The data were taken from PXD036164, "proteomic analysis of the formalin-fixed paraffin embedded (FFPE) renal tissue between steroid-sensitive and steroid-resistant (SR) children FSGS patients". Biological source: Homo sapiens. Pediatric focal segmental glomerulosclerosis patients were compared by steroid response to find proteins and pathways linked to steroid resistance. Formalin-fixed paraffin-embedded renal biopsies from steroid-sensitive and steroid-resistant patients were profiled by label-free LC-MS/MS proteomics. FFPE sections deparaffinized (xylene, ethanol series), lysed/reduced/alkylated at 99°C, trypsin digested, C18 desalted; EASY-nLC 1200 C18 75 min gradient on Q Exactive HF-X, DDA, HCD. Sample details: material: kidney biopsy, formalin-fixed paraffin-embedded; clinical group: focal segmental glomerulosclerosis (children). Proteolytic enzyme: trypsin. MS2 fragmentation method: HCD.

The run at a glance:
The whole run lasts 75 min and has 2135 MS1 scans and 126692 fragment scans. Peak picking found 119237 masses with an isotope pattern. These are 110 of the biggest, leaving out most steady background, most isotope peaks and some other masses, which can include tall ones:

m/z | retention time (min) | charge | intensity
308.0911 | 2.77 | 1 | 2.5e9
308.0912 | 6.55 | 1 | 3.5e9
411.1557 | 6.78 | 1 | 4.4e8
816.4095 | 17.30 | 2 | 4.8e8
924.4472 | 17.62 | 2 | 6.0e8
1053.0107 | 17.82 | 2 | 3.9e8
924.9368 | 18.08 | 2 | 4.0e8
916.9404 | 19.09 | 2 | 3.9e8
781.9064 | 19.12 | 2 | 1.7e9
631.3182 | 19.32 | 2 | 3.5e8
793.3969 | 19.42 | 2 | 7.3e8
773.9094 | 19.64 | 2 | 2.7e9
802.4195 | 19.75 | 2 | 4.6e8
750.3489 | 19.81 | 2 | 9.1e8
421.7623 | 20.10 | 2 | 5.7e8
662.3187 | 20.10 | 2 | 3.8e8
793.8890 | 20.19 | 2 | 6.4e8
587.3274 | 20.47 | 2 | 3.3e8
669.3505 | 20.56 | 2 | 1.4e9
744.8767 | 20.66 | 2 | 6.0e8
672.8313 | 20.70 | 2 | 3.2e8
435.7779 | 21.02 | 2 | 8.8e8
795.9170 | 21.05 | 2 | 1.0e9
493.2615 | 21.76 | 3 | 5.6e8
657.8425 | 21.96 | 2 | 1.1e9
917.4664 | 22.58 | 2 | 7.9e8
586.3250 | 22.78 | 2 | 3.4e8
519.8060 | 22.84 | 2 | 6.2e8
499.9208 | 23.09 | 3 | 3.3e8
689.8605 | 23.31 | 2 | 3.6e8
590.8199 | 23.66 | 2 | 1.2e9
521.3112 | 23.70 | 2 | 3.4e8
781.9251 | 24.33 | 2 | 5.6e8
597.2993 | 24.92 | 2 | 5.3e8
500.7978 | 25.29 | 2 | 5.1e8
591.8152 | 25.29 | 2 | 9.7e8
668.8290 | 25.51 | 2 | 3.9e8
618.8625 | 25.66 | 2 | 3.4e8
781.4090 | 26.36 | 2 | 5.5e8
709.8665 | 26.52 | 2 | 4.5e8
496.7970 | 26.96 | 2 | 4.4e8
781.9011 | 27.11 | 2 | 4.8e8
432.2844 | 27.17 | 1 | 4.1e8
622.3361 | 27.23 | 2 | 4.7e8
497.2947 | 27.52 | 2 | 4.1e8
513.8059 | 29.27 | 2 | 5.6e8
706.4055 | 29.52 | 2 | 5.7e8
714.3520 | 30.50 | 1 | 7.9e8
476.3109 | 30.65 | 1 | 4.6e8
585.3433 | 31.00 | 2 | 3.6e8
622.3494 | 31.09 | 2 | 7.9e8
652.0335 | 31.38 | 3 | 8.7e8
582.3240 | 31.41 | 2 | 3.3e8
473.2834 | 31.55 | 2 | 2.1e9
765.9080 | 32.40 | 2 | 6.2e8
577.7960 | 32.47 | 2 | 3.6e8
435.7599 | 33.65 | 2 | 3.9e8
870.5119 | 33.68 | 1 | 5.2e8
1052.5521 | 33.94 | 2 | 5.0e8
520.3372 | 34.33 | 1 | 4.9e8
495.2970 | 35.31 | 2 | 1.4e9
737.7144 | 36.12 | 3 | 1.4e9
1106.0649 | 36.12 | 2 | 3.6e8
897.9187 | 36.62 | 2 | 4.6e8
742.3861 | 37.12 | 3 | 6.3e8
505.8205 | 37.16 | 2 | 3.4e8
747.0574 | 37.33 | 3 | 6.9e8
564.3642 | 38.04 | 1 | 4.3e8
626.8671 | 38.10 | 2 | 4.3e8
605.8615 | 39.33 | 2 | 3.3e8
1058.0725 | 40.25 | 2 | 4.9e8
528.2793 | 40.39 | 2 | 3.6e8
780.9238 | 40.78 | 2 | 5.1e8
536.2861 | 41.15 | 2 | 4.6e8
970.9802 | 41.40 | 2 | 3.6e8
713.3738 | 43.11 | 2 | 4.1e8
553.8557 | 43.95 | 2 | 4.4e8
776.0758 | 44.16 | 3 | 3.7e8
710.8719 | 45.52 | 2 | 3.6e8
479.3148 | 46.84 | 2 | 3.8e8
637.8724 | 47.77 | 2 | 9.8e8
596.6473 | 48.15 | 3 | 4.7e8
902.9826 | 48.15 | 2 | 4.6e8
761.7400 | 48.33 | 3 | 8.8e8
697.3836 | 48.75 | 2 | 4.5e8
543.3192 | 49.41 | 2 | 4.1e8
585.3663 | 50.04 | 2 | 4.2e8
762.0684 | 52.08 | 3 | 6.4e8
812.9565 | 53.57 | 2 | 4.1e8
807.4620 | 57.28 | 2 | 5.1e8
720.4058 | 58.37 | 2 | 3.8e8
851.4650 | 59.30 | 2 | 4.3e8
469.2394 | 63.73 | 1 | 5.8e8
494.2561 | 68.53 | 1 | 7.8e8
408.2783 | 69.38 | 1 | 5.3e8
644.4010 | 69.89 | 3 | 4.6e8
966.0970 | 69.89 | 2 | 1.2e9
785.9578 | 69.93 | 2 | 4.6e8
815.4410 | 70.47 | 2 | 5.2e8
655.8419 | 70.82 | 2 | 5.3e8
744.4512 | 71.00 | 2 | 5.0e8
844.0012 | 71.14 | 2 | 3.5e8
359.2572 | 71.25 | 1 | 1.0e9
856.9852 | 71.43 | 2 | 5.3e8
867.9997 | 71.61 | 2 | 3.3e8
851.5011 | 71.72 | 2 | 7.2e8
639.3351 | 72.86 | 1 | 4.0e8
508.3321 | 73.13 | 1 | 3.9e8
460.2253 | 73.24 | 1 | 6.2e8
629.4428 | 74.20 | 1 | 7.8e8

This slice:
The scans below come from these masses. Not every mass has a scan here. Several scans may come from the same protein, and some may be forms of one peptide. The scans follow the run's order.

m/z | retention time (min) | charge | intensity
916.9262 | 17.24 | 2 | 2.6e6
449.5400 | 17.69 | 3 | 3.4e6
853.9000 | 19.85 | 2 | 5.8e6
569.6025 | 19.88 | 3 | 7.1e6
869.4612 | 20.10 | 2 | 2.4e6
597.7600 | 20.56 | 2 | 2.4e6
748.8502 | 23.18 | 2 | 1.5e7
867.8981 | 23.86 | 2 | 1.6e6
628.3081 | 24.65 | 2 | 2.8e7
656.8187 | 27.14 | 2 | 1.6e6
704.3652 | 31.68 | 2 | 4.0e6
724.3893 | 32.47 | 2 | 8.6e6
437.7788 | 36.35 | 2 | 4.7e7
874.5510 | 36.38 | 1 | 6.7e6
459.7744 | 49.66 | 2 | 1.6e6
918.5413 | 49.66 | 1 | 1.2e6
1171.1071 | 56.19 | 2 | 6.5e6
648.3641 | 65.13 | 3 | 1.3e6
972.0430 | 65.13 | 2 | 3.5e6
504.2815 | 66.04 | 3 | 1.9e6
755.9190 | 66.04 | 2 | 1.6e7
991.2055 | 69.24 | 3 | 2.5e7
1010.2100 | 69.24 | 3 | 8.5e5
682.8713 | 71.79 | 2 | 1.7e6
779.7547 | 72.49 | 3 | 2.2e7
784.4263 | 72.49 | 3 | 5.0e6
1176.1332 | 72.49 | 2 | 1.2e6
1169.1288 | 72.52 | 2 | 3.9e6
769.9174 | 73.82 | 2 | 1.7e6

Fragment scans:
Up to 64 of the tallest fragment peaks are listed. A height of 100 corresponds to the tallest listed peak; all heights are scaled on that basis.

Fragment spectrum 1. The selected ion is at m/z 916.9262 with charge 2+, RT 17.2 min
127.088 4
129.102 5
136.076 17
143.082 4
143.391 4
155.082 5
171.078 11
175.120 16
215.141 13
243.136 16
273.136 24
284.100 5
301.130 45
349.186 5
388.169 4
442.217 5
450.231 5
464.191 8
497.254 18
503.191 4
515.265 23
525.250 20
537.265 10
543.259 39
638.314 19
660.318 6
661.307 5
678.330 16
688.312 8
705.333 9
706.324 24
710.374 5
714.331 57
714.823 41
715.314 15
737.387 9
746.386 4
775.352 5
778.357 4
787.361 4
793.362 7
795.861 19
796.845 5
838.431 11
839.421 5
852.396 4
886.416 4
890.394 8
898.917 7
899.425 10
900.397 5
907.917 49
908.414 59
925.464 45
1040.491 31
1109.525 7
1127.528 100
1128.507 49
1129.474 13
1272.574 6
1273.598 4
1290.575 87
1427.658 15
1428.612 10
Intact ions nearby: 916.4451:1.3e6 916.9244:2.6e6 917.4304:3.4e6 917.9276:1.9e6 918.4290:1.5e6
Proposed peptides:
  ELYHYSDSTVTSTSSR [0.99]
From: Nidogen-2 (NID2, Q14112)
Identified fragments:
imm Y	136.076
y1	175.120
a2	215.141
b2	243.136
int YH-28	273.136
int YH	301.130
y3	349.186
y4	450.231
int HYSD	503.191
a4	515.265
b4-18	525.250
y5	537.265
b4	543.259
y6	638.314
a5	678.330
b5-18	688.312
b5	706.324
y13(2+)	714.331
y7	737.387
b6-18	775.352
b6	793.362
y14(2+)	795.861
y8	838.431
y15(2+)	852.396
parent-18(2+)	907.917
parent-17(2+)	908.414
y9	925.464
y10	1040.491
y11	1127.528
y12-18	1272.574
y13	1427.658

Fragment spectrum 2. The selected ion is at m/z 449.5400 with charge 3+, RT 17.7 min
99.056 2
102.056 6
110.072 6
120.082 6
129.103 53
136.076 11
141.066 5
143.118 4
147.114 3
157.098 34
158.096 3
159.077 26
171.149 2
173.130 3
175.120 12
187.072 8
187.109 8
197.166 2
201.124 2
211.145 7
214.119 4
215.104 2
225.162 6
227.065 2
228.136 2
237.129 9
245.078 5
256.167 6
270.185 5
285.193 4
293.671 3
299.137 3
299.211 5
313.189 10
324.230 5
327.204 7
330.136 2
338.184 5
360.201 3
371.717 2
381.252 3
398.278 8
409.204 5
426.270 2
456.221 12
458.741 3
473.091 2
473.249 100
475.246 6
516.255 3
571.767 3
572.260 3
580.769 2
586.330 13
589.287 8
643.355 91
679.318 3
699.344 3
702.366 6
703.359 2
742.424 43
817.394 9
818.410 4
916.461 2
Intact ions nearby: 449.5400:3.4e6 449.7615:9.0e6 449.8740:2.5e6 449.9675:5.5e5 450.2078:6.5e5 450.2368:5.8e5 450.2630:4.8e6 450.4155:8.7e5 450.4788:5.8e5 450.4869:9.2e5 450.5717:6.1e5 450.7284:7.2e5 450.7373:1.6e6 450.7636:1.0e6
Proposed peptides:
  DAEDVDLNHYR [0.99]
From: Protein phosphatase 1 regulatory subunit 7 (PPP1R7, Q15435)
Identified fragments:
imm E	102.056
imm H	110.072
imm Y	136.076
y1-17	158.096
a2	159.077
y1	175.120
b2	187.072
y2	338.184
y6(2+)	409.204
y7(2+)	458.741
y3	475.246
y8(2+)	516.255
y9-18(2+)	571.767
y4-17	572.260
y9(2+)	580.769
y4	589.287
y5	702.366
y6	817.394
y7	916.461

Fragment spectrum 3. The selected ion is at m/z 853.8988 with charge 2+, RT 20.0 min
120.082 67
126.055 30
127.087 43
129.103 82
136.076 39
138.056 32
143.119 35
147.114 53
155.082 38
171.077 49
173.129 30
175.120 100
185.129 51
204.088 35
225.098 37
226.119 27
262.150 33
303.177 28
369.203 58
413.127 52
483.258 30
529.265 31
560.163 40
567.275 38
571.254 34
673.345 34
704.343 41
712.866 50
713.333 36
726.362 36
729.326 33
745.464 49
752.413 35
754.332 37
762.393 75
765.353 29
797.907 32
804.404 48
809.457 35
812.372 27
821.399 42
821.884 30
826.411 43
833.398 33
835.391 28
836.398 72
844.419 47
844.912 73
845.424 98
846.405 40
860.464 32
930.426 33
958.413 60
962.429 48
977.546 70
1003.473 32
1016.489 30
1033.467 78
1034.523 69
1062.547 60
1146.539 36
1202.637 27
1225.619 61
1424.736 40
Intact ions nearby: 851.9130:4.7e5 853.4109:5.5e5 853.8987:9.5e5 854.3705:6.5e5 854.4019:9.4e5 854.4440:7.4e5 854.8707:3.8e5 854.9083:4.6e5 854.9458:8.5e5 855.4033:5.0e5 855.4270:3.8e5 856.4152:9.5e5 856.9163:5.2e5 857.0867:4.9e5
Proposed peptides:
  HSGQFTDEYLPEQR [0.90]
From: Nidogen-2 (NID2, Q14112)
Identified fragments:
imm F	120.082
imm Y	136.076
y1	175.120
b2	225.098
y2	303.177
y4	529.265
y11(2+)	713.333

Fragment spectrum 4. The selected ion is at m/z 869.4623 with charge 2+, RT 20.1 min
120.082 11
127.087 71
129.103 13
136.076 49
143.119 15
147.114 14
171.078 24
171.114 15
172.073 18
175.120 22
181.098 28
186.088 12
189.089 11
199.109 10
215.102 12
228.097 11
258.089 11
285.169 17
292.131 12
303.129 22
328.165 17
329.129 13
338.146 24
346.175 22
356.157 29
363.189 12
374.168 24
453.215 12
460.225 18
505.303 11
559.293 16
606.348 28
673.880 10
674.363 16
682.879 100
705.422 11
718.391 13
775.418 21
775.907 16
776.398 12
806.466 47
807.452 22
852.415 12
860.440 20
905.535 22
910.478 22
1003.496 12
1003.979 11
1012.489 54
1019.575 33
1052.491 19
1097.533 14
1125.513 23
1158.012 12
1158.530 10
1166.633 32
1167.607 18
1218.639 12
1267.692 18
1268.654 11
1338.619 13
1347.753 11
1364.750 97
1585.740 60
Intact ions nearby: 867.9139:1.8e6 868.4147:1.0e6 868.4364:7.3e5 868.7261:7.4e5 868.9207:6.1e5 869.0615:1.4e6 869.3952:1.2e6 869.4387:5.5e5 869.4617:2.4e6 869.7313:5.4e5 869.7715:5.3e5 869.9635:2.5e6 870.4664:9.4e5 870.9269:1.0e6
Proposed peptides:
  STGGAPTFNVTVTK[+14.0157]TDK [0.90]
From: Profilin-1 (PFN1, P07737)
Identified fragments:
imm F	120.082
y1-18	129.103
y1	147.114
b2-18	171.078
int PT-28	171.114
int PT-18	181.098
int GGA	186.088
b2	189.089
int PT	199.109
b3-18	228.097
b4	303.129
a5	346.175
b5-18	356.157
y3	363.189
b5	374.168
b6-18	453.215
int PTFN	460.225
y4	505.303
int PTFNV	559.293
y5	606.348
y12-18(2+)	673.880
y12-17(2+)	674.363
y12(2+)	682.879
y6	705.422
y13(2+)	718.391
y15(2+)	775.418
y7	806.466
y8	905.535
y9	1019.575
y10	1166.633
y11	1267.692
y12	1364.750

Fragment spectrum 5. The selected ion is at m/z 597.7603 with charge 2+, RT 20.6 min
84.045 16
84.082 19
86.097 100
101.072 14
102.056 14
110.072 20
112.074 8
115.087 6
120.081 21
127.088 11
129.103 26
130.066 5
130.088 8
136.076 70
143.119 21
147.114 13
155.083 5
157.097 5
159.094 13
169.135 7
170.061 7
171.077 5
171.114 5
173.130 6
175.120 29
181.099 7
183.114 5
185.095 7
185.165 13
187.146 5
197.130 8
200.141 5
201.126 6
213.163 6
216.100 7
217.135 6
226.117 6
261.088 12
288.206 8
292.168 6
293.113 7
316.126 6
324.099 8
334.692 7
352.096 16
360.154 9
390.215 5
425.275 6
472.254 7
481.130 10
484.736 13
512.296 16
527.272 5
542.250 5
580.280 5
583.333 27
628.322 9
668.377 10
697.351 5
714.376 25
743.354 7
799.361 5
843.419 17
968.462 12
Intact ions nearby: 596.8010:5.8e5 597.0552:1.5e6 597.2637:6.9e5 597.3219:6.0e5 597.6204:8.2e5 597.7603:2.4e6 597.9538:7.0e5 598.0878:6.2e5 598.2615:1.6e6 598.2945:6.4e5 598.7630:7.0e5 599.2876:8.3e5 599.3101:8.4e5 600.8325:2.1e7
Proposed peptides:
  [+27.9949]-C[+57.0215]YEMASHLR [0.85]
  other [0.15]
From: Profilin-1 (PFN1, P07737)
Identified fragments:
imm E-18	84.045
imm L/I	86.097
imm E	102.056
imm H	110.072
imm Y	136.076
y1	175.120
y2	288.206
y5(2+)	292.168
int YE	293.113
a2	324.099
b2	352.096
y4	512.296
y5	583.333
y6-17	697.351
y6	714.376
y7	843.419

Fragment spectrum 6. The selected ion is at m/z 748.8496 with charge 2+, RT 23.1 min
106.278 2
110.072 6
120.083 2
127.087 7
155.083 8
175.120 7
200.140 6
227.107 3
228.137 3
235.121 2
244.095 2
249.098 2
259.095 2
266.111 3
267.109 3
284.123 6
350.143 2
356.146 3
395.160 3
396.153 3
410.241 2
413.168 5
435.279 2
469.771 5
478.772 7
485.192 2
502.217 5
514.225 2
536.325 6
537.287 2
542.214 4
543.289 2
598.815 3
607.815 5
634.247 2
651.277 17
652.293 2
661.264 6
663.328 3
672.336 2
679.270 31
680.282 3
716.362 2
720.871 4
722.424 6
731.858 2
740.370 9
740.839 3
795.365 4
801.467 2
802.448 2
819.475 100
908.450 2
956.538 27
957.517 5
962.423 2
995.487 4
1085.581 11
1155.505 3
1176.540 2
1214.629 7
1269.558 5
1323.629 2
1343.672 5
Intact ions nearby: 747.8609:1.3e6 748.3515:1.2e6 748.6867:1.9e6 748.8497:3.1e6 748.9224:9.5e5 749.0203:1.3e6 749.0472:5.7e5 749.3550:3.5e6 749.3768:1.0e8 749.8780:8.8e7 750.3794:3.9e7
Proposed peptides:
  NINC[+57.0215]SIEESFQR [0.90]
From: Hydroxymethylglutaryl-CoA lyase, mitochondrial (HMGCL, P35914)
Identified fragments:
imm F	120.083
y1	175.120
a2	200.140
b2	228.137
b4-17	485.192
b4	502.217
y4	537.287
y6	795.365
y7	908.450
y8	995.487
y9	1155.505
y10	1269.558
Probable co-eluting peptide: GPEEEHPSVTLFR (2+, m/z 749.38): b2 155.083, b3 284.123, b4 413.168, y4 536.325, b5 542.214, b6 679.270, y6 722.424, y7 819.475, y8 956.538, b9 962.423, y9 1085.581, y10 1214.629, b12 1323.629, y11 1343.672

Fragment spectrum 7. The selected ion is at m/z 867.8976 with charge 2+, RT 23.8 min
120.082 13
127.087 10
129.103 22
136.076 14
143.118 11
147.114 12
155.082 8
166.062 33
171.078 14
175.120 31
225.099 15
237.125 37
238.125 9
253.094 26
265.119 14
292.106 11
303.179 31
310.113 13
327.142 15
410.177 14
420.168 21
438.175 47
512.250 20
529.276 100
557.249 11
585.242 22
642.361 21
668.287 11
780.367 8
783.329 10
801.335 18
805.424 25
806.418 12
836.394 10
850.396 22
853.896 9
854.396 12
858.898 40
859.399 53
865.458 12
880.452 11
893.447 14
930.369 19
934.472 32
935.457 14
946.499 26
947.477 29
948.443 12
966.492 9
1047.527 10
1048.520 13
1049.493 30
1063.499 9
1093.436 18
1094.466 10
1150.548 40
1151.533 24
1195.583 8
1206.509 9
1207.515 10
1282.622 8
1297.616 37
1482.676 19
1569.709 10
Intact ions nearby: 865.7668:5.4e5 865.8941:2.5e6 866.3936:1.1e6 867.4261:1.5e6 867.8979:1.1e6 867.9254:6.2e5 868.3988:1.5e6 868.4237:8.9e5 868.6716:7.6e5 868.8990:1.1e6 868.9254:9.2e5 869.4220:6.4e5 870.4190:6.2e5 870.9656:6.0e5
Against scan 3, this peptide measures about 28.00 Da heavier. Recurring here: scan 3's y1, y2 and y4. Moved by the same mass: scan 3's b2 to 253.094.
Proposed peptides:
  [+27.9949]-HSGQFTDEYLPEQR [0.90]
From: Nidogen-2 (NID2, Q14112)
Identified fragments:
imm F	120.082
imm Y	136.076
b1	166.062
y1	175.120
a2	225.099
b2	253.094
b3-18	292.106
y2	303.179
b3	310.113
a4	410.177
b4-18	420.168
b4	438.175
y4-17	512.250
y4	529.276
a5	557.249
b5	585.242
y5	642.361
b6-18	668.287
y6	805.424
parent-18(2+)	858.898
parent-18(2+) 13C	859.399
b8	930.369
y7	934.472
y8	1049.493
b9	1093.436
y9	1150.548
b10	1206.509
b10 13C	1207.515
y10	1297.616
y12	1482.676
y13	1569.709

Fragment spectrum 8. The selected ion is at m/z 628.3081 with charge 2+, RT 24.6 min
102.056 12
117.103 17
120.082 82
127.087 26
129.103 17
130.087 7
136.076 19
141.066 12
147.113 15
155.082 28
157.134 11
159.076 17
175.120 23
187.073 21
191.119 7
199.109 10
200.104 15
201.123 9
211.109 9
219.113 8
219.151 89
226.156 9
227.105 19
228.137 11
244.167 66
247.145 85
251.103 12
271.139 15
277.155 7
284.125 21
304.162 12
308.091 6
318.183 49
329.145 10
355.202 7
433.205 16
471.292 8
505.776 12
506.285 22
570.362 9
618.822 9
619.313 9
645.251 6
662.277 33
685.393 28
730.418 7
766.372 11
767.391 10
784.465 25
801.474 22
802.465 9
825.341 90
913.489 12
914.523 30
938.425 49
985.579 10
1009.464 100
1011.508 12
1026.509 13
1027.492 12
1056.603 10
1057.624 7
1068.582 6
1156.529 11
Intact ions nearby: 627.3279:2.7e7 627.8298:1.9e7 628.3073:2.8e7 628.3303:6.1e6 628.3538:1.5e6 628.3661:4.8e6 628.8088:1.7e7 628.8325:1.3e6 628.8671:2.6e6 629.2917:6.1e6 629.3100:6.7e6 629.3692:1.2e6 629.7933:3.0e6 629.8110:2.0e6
Proposed peptides:
  VFALYNDEER [0.99]
From: Nidogen-2 (NID2, Q14112)
Identified fragments:
imm E	102.056
imm F	120.082
imm Y	136.076
y1	175.120
int FA-28	191.119
int FA	219.113
a2	219.151
b2	247.145
int LY	277.155
y2	304.162
b3	318.183
y3	433.205
y5-17	645.251
y5	662.277
y6	825.341
y7	938.425
y8	1009.464
y9	1156.529
Probable co-eluting peptide: GEGPEVDVNLPK (2+, m/z 627.33): y1 147.113, b2 187.073, y2 244.167, y4 471.292, y5 570.362, y6 685.393, y7 784.465

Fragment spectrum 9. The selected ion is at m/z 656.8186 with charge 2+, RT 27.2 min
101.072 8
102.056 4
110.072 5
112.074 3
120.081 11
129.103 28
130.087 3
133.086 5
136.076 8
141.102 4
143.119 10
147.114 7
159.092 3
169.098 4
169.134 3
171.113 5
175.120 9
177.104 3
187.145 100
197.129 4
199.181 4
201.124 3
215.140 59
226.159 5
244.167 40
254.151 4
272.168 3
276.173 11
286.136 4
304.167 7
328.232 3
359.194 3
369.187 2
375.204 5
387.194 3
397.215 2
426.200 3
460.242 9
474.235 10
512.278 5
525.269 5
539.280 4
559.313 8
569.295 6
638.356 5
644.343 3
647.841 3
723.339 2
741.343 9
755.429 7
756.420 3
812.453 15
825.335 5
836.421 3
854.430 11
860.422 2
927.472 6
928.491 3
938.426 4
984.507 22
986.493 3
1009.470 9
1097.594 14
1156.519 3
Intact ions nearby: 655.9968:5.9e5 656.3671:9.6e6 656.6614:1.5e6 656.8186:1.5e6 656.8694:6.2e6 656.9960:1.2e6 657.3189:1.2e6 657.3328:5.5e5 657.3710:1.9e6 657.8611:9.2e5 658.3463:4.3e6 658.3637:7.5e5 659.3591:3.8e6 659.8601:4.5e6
Relative to scan 8, the neutral mass is about 57.02 Da heavier. Recurring here: scan 8's y1, y6, y7 and y9. Shifted by that mass: that scan's b2 to 304.167, b3 to 375.204.
Proposed peptides:
  [+57.0215]-VFALYNDEER [0.60]
  other [0.40]
From: Nidogen-2 (NID2, Q14112), if the peptide is right
Identified fragments:
imm E	102.056
imm F	120.081
a1	129.103
imm Y	136.076
y1	175.120
a2	276.173
b2	304.167
b3	375.204
y6	825.335
y7	938.426
b8	1009.470
y9	1156.519

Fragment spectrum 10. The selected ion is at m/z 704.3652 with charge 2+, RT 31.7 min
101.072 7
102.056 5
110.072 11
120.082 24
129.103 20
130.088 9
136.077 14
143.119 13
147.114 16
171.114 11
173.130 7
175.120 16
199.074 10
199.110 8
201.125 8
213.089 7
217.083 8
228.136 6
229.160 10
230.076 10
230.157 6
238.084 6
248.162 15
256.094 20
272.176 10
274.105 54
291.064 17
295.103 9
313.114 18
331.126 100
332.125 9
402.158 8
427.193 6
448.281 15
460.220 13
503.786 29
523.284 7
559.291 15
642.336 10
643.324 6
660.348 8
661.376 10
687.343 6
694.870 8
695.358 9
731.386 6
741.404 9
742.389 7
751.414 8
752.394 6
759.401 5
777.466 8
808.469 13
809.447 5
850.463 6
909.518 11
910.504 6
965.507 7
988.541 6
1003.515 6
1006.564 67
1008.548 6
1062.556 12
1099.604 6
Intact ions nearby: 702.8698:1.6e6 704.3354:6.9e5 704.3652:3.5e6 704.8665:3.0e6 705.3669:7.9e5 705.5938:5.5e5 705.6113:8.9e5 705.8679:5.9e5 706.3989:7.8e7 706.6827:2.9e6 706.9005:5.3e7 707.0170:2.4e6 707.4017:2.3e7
Proposed peptides:
  [+27.9949]-STGGAPTFNVTVTK [0.90]
From: Profilin-1 (PFN1, P07737)
Identified fragments:
imm F	120.082
y1-18	129.103
y1-17	130.088
y1	147.114
int PT-28	171.114
int VT-28	173.130
b2-18	199.074
int PT	199.110
int VT	201.125
b2	217.083
y2	248.162
b3-18	256.094
b3	274.105
b4-18	313.114
b4	331.126
b5	402.158
y4	448.281
int PTFN	460.220
y9(2+)	503.786
y11-17(2+)	559.291
parent-18(2+)	695.358
y7	808.469
y8	909.518
y9-18	988.541
y9	1006.564

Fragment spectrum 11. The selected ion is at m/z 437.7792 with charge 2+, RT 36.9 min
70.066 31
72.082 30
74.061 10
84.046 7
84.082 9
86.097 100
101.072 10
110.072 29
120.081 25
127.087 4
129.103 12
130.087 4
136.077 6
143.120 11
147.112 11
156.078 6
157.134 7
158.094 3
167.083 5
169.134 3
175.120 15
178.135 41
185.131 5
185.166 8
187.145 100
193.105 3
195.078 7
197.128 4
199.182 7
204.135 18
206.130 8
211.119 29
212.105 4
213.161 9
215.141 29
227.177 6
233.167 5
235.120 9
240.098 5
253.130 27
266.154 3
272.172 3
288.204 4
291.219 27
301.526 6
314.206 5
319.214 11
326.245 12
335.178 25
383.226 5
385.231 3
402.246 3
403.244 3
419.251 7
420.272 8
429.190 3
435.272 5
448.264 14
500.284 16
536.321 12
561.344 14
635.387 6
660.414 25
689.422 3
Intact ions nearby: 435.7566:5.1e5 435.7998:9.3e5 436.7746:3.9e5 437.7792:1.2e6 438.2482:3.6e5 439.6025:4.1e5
Proposed peptides:
  TLVLLMGK [0.99]
From: Profilin-1 (PFN1, P07737)
Identified fragments:
imm V	72.082
a1	74.061
imm K-17	84.082
imm L/I	86.097
y1-18	129.103
y1-17	130.087
y1	147.112
int LV-28	185.166
a2	187.145
b2-18	197.128
int LL-28	199.182
y2	204.135
int LV	213.161
b2	215.141
int LL	227.177
b3	314.206
int LVL	326.245
y3	335.178
y4	448.264
y5	561.344
y6	660.414

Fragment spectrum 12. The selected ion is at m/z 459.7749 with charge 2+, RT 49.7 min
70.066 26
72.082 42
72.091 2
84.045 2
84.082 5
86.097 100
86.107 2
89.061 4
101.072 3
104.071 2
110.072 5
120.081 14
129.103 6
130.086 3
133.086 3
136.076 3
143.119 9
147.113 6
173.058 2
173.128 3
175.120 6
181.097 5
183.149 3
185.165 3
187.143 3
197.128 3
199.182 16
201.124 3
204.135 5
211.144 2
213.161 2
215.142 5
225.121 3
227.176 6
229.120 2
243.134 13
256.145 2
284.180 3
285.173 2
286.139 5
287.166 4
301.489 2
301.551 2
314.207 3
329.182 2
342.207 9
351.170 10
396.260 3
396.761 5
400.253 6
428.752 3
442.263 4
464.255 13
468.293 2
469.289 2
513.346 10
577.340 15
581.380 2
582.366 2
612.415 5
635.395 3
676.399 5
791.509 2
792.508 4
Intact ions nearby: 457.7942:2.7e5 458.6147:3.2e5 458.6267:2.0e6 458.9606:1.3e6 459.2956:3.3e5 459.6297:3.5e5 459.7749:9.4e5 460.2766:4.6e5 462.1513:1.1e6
Proposed peptides:
  [+27.9949]-TLVLLM[+15.9949]GK [0.85]
  other [0.15]
From: Profilin-1 (PFN1, P07737)
Identified fragments:
imm V	72.082
imm K-17	84.082
imm L/I	86.097
y1-18	129.103
y1-17	130.086
y1	147.113
int LV-28	185.165
int LL-28	199.182
y2	204.135
int LV	213.161
a2	215.142
b2-18	225.121
int LL	227.176
b2	243.134
a3	314.207
b3	342.207
y3	351.170
y4-64	400.253
y4	464.255
y5	577.340
y6	676.399

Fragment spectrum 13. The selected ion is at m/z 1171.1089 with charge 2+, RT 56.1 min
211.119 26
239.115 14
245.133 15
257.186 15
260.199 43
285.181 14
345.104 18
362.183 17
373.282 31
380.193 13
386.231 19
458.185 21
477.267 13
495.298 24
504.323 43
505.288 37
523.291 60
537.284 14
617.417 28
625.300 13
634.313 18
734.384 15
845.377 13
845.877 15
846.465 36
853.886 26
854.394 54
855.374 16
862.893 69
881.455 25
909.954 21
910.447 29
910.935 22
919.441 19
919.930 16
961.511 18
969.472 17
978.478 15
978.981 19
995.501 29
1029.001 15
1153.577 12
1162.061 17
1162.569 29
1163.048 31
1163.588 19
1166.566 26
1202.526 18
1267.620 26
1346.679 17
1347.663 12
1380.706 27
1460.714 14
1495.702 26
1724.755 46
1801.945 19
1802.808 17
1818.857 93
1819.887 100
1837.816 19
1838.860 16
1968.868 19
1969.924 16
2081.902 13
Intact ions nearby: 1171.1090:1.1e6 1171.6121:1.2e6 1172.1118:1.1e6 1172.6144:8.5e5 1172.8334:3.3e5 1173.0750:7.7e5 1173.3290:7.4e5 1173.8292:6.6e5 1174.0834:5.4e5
Proposed peptides:
  ATAENEFVVLKKDVDC[+57.0215]AYLR [0.50]
  other [0.50]
From: Keratin, type II cuticular Hb5 (KRT85, P78386) (or a close relative), a common contaminant, if the peptide is right
Identified fragments:
b8-17	845.377
b16(2+)	910.447
parent-17(2+)	1162.569
y11	1380.706
b16	1819.887

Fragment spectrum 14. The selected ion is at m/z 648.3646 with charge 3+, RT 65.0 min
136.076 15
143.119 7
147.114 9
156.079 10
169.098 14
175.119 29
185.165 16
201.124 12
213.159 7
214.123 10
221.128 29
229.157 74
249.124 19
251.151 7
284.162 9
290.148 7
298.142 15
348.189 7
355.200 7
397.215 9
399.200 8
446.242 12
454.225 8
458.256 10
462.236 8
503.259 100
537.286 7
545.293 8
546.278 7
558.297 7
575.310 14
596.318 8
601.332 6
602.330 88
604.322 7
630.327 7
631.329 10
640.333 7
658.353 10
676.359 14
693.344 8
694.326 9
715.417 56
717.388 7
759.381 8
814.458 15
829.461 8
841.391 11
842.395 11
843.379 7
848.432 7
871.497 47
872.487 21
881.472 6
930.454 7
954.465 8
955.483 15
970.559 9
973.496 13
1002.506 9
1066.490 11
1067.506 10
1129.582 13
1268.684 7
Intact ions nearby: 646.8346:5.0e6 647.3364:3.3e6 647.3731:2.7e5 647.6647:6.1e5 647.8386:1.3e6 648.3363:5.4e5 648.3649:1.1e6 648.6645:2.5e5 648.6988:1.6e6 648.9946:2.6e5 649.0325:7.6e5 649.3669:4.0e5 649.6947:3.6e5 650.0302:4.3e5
Proposed peptides:
  TFVNITPAEVGVLVGK[+27.9949]DR [0.90]
From: Profilin-1 (PFN1, P07737)
Identified fragments:
int PA	169.098
y1	175.119
int VL-28	185.165
int VL	213.159
a2	221.128
b2	249.124
y2	290.148
int PAE	298.142
b3	348.189
y3	446.242
b4	462.236
y4	503.259
b5-17	558.297
b5	575.310
y5	602.330
b6-18	658.353
b6	676.359
y6	715.417
y8	871.497
b9-18	955.483
y9	970.559
b9	973.496
b11	1129.582

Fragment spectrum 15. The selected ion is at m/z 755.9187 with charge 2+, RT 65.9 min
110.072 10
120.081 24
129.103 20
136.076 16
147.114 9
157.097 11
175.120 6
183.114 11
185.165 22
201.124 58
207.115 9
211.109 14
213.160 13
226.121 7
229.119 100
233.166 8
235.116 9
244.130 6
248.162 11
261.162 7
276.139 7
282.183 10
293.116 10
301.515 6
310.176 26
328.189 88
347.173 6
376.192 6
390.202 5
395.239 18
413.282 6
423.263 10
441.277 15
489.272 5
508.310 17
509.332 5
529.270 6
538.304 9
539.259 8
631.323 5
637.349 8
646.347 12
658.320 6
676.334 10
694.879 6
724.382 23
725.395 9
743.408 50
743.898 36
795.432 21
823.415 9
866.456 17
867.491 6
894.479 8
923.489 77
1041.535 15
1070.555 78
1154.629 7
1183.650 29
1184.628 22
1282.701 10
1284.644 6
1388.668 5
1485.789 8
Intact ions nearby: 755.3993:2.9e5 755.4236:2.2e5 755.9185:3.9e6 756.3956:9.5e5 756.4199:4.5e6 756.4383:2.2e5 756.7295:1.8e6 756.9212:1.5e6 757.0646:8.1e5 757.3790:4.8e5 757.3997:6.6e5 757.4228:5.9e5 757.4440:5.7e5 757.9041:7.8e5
Proposed peptides:
  EVVIFGAASELFTK [0.99]
From: Hydroxymethylglutaryl-CoA lyase, mitochondrial (HMGCL, P35914)
Identified fragments:
imm F	120.081
y1-18	129.103
y1	147.114
int VI-28	185.165
a2	201.124
b2-18	211.109
int VI	213.160
b2	229.119
int IF-28	233.166
y2	248.162
int IF	261.162
b3-18	310.176
b3	328.189
int FGAA	347.173
int ELF	390.202
y3	395.239
b4-18	423.263
b4	441.277
y4	508.310
y5	637.349
y6	724.382
y7	795.432
y8	866.456
y9	923.489
y10	1070.555
y11	1183.650
y12	1282.701
Probable co-eluting peptide: GVSFYEVPPHLFAVADTVYR (3+, m/z 756.40): b2 157.097, y1 175.120, b3 244.130, y4 538.304, y8 894.479, y9 1041.535, y10 1154.629, y13 1485.789

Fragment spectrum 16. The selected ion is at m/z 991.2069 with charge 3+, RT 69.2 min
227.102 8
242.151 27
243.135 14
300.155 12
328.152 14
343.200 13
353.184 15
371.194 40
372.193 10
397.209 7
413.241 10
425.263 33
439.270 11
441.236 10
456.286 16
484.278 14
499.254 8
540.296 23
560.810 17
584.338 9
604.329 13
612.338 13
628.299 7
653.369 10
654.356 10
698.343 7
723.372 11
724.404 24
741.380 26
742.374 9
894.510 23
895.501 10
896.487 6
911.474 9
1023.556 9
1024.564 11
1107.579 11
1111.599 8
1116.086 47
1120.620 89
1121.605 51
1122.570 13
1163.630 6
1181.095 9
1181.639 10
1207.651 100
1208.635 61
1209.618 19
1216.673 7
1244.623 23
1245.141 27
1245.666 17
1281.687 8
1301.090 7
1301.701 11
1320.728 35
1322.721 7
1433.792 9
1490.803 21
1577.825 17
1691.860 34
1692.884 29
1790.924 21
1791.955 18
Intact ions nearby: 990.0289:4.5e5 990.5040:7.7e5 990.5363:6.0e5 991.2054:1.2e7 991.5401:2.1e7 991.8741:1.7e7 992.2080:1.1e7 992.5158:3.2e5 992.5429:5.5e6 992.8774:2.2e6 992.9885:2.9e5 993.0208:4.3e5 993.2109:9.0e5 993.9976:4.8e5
Proposed peptides:
  AGLELGAEPETIVNSGLISPEGLAIDHIR [0.99]
From: Nidogen-2 (NID2, Q14112)
Identified fragments:
int EP	227.102
b3	242.151
int LE	243.135
int GLE	300.155
int PET	328.152
a4	343.200
b4-18	353.184
b4	371.194
int PEGL	397.209
int GLEL	413.241
y3	425.263
int PETI	441.236
a5	456.286
b5	484.278
y4	540.296
y10(2+)	560.810
a7	584.338
y11(2+)	604.329
b7	612.338
y5	653.369
b8-18	723.372
y6	724.404
b8	741.380
y8	894.510
y9	1023.556
y21-17(2+)	1107.579
y21(2+)	1116.086
y10	1120.620
y11	1207.651
y12	1320.728
y13	1433.792

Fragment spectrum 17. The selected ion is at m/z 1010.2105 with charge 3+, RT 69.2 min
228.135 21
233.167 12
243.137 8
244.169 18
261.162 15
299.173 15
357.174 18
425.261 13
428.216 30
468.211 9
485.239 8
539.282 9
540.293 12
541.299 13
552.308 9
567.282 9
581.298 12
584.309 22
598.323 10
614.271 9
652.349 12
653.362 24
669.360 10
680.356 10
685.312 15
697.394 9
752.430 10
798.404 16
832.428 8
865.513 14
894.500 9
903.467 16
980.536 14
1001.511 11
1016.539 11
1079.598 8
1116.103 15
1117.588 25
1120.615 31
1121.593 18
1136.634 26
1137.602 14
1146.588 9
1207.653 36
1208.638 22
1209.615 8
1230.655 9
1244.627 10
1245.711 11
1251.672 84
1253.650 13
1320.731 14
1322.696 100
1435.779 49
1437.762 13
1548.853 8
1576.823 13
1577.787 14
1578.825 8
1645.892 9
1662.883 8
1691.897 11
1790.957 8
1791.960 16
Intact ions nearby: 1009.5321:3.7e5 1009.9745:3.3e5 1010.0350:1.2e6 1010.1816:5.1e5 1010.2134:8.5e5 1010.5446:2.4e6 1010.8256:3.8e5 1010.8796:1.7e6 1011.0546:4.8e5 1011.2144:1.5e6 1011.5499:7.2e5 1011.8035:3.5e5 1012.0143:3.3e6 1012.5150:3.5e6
Against scan 16, this peptide measures about 57.01 Da heavier. Shared peaks include that scan's y3, y4, y5, y8, y10, y11, y12 and y21(2+). Moved by the same mass: scan 16's b4 to 428.216, b5 to 541.299, b7 to 669.360, b8 to 798.404.
Proposed peptides:
  [+57.0215]-AGLELGAEPETIVNSGLISPEGLAIDHIR [0.70]
  other [0.30]
From: Nidogen-2 (NID2, Q14112), if the peptide is right
Identified fragments:
b3	299.173
y3	425.261
b4	428.216
y4	540.293
b5	541.299
b6	598.323
y12-17(2+)	652.349
y5	653.362
b7	669.360
b8	798.404
y8	894.500
y21(2+)	1116.103
y10	1120.615
y11	1207.653
y12	1320.731
b16-18	1577.787
y16	1691.897
y17	1790.957
y17 13C	1791.960

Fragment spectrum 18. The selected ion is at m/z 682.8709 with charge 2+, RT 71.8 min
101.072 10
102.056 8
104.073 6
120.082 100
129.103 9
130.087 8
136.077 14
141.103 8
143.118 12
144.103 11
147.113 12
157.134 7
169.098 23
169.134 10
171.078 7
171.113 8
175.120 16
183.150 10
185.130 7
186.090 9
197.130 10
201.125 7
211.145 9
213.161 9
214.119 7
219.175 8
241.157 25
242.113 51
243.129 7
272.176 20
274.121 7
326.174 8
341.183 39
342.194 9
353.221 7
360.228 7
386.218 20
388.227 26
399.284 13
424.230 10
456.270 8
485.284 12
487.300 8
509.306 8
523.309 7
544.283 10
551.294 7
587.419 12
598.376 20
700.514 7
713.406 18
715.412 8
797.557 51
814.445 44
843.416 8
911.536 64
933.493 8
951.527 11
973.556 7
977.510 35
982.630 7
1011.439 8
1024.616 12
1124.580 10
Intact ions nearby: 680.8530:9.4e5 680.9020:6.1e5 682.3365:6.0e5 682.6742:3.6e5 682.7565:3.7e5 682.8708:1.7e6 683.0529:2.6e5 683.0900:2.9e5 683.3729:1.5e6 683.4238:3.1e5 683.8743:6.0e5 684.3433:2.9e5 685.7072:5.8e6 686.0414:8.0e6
Proposed peptides:
  [+27.9949]-VLFYTDLVNPR [0.85]
  other [0.15]
From: Nidogen-2 (NID2, Q14112)
Identified fragments:
imm F	120.082
imm Y	136.077
y1	175.120
a2	213.161
b2	241.157
y2	272.176
a3	360.228
y3	386.218
b3	388.227
int LFY	424.230
y4	485.284
b4	551.294
y5	598.376
y6	713.406
y7	814.445
y8	977.510
y9	1124.580

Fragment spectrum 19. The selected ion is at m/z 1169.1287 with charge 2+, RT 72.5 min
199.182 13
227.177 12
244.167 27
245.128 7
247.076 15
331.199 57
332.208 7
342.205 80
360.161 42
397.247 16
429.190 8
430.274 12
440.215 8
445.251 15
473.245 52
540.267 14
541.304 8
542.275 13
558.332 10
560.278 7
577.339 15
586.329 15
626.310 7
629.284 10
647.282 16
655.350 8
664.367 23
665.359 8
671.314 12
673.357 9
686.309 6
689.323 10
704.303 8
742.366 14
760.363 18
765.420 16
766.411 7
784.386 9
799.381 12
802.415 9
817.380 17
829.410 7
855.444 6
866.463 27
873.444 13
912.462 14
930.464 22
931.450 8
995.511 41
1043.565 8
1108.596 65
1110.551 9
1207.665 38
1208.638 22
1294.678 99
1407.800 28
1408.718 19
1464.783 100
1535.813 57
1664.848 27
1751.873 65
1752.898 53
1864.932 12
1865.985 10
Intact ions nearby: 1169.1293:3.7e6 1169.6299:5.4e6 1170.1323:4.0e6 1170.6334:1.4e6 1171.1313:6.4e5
Proposed peptides:
  LIDMLSEAGLSVIETTSFVSPK [0.99]
From: Hydroxymethylglutaryl-CoA lyase, mitochondrial (HMGCL, P35914)
Identified fragments:
a2	199.182
b2	227.177
y2	244.167
int DM	247.076
y3	331.199
b3	342.205
int IDM	360.161
y4	430.274
a4	445.251
b4	473.245
a5	558.332
y5	577.339
b5	586.329
b6-18	655.350
y6	664.367
b6	673.357
y7	765.420
b7-18	784.386
b7	802.415
b8-18	855.444
y8	866.463
b8	873.444
b9-18	912.462
b9	930.464
y9	995.511
b10	1043.565
y10	1108.596
y11	1207.665
y12	1294.678
y13	1407.800
y14	1464.783

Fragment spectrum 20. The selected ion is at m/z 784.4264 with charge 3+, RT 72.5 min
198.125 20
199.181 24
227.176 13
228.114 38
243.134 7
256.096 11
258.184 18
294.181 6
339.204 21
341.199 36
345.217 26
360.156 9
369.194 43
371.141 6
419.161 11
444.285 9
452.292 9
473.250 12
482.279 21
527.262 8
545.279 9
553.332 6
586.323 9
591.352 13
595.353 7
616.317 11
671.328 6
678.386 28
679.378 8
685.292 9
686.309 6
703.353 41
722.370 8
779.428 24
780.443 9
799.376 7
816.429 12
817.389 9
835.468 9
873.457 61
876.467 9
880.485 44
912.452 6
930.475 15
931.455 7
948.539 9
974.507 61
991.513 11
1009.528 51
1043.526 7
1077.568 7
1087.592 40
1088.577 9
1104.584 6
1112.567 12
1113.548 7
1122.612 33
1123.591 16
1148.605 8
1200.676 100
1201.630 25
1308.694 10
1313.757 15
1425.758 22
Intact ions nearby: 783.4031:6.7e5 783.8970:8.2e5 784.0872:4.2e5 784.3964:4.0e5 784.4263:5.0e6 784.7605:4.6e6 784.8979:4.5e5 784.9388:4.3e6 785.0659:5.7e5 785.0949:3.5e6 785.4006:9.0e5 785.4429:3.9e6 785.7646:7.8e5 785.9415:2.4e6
Proposed peptides: no peptide assigned

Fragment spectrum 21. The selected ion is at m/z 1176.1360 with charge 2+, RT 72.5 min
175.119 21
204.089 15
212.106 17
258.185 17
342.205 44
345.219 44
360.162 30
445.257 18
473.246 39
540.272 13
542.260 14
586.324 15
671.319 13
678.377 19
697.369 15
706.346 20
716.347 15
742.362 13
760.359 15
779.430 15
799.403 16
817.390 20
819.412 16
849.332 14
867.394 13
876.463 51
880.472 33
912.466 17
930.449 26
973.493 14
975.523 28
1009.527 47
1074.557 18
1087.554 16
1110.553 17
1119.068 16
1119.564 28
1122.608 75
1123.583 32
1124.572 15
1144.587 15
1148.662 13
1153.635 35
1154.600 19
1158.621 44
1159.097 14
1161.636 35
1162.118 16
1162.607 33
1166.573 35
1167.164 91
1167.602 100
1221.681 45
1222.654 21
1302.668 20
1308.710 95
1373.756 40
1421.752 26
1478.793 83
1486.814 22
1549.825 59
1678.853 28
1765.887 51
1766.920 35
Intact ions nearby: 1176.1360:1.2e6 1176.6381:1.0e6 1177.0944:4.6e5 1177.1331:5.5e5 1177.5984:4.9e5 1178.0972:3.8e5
Proposed peptides: unassigned

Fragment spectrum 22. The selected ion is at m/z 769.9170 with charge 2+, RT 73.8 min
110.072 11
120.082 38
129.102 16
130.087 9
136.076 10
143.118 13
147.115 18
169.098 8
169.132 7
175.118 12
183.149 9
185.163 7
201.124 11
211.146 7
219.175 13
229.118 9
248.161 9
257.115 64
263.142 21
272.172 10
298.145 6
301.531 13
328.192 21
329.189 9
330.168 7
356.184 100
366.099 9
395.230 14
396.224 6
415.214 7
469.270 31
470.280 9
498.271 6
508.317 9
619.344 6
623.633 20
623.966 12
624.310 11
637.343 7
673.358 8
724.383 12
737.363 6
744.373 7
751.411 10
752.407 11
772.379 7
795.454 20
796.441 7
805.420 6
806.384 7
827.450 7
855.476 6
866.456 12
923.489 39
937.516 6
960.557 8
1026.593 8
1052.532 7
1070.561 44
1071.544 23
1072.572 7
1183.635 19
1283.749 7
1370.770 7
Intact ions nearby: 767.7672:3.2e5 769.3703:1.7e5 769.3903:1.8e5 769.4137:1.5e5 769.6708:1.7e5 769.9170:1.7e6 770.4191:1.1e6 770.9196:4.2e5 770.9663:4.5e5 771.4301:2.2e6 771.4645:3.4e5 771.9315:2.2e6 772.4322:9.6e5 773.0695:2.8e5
Relative to scan 15, the neutral mass is about 28.00 Da heavier. Shared peaks include scan 15's y3, y4, y5, y6, y8, y9, y10 and y11. Shifted by that mass: that scan's b2 to 257.115, b3 to 356.184, b4 to 469.270.
Proposed peptides:
  [+27.9949]-EVVIFGAASELFTK [0.90]
From: Hydroxymethylglutaryl-CoA lyase, mitochondrial (HMGCL, P35914)
Identified fragments:
imm F	120.082
y1-18	129.102
y1-17	130.087
y1	147.115
a2	229.118
y2	248.161
b2	257.115
a3	328.192
int SEL	330.168
b3	356.184
y3	395.230
b4	469.270
y4	508.317
y5-18	619.344
y5	637.343
b6	673.358
y6	724.383
y8	866.456
y9	923.489
y10-18	1052.532
y10	1070.561
y11	1183.635

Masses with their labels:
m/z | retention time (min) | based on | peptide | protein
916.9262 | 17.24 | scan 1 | ELYHYSDSTVTSTSSR | NID2
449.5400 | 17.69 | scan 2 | DAEDVDLNHYR | PPP1R7
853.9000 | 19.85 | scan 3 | HSGQFTDEYLPEQR | NID2
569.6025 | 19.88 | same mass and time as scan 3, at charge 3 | HSGQFTDEYLPEQR | NID2
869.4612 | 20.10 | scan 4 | STGGAPTFNVTVTK[+14.0157]TDK | PFN1
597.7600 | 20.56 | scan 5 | [+27.9949]-C[+57.0215]YEMASHLR | PFN1
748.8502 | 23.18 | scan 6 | NINC[+57.0215]SIEESFQR | HMGCL
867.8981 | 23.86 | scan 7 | [+27.9949]-HSGQFTDEYLPEQR | NID2
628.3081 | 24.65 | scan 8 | VFALYNDEER | NID2
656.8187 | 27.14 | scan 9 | [+57.0215]-VFALYNDEER (uncertain) | NID2, if the peptide is right
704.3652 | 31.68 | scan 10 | [+27.9949]-STGGAPTFNVTVTK | PFN1
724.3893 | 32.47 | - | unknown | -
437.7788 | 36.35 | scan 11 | TLVLLMGK | PFN1
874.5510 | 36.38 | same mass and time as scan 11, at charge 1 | TLVLLMGK | PFN1
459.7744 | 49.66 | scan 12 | [+27.9949]-TLVLLM[+15.9949]GK | PFN1
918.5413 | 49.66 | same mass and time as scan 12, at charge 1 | [+27.9949]-TLVLLM[+15.9949]GK | PFN1
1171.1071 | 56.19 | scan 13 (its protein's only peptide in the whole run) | ATAENEFVVLKKDVDC[+57.0215]AYLR (only a guess) | KRT85 (or a close relative), a contaminant, if the peptide is right (rests on one peptide)
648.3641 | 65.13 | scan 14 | TFVNITPAEVGVLVGK[+27.9949]DR | PFN1
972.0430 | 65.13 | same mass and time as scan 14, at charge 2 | TFVNITPAEVGVLVGK[+27.9949]DR | PFN1
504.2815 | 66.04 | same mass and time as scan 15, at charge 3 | EVVIFGAASELFTK | HMGCL
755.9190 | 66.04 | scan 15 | EVVIFGAASELFTK | HMGCL
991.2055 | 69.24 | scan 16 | AGLELGAEPETIVNSGLISPEGLAIDHIR | NID2
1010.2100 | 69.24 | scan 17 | [+57.0215]-AGLELGAEPETIVNSGLISPEGLAIDHIR (uncertain) | NID2, if the peptide is right
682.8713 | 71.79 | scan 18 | [+27.9949]-VLFYTDLVNPR | NID2
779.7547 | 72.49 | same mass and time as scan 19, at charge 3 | LIDMLSEAGLSVIETTSFVSPK | HMGCL
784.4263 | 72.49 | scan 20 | unknown | -
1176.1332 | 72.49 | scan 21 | unknown | -
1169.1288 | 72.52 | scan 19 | LIDMLSEAGLSVIETTSFVSPK | HMGCL
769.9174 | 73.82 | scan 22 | [+27.9949]-EVVIFGAASELFTK | HMGCL

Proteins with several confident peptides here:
- Scans 1, 3, 7, 8, 16 and 18: 5 peptides of Nidogen-2 (NID2, Q14112). These scans cover residues 668-683, 729-738, 1169-1197, 1222-1232 and 1344-1357 of its 1375 residues. Scans 9 and 17 may belong here too.
- Scans 4, 5, 10, 11, 12 and 14: 5 peptides of Profilin-1 (PFN1, P07737). These scans cover residues 39-56, 92-116 and 128-136 of its 140 residues.
- Scans 6, 15, 19 and 22: 3 peptides of Hydroxymethylglutaryl-CoA lyase, mitochondrial (HMGCL, P35914). These scans cover residues 59-80, 123-136 and 138-149 of its 325 residues.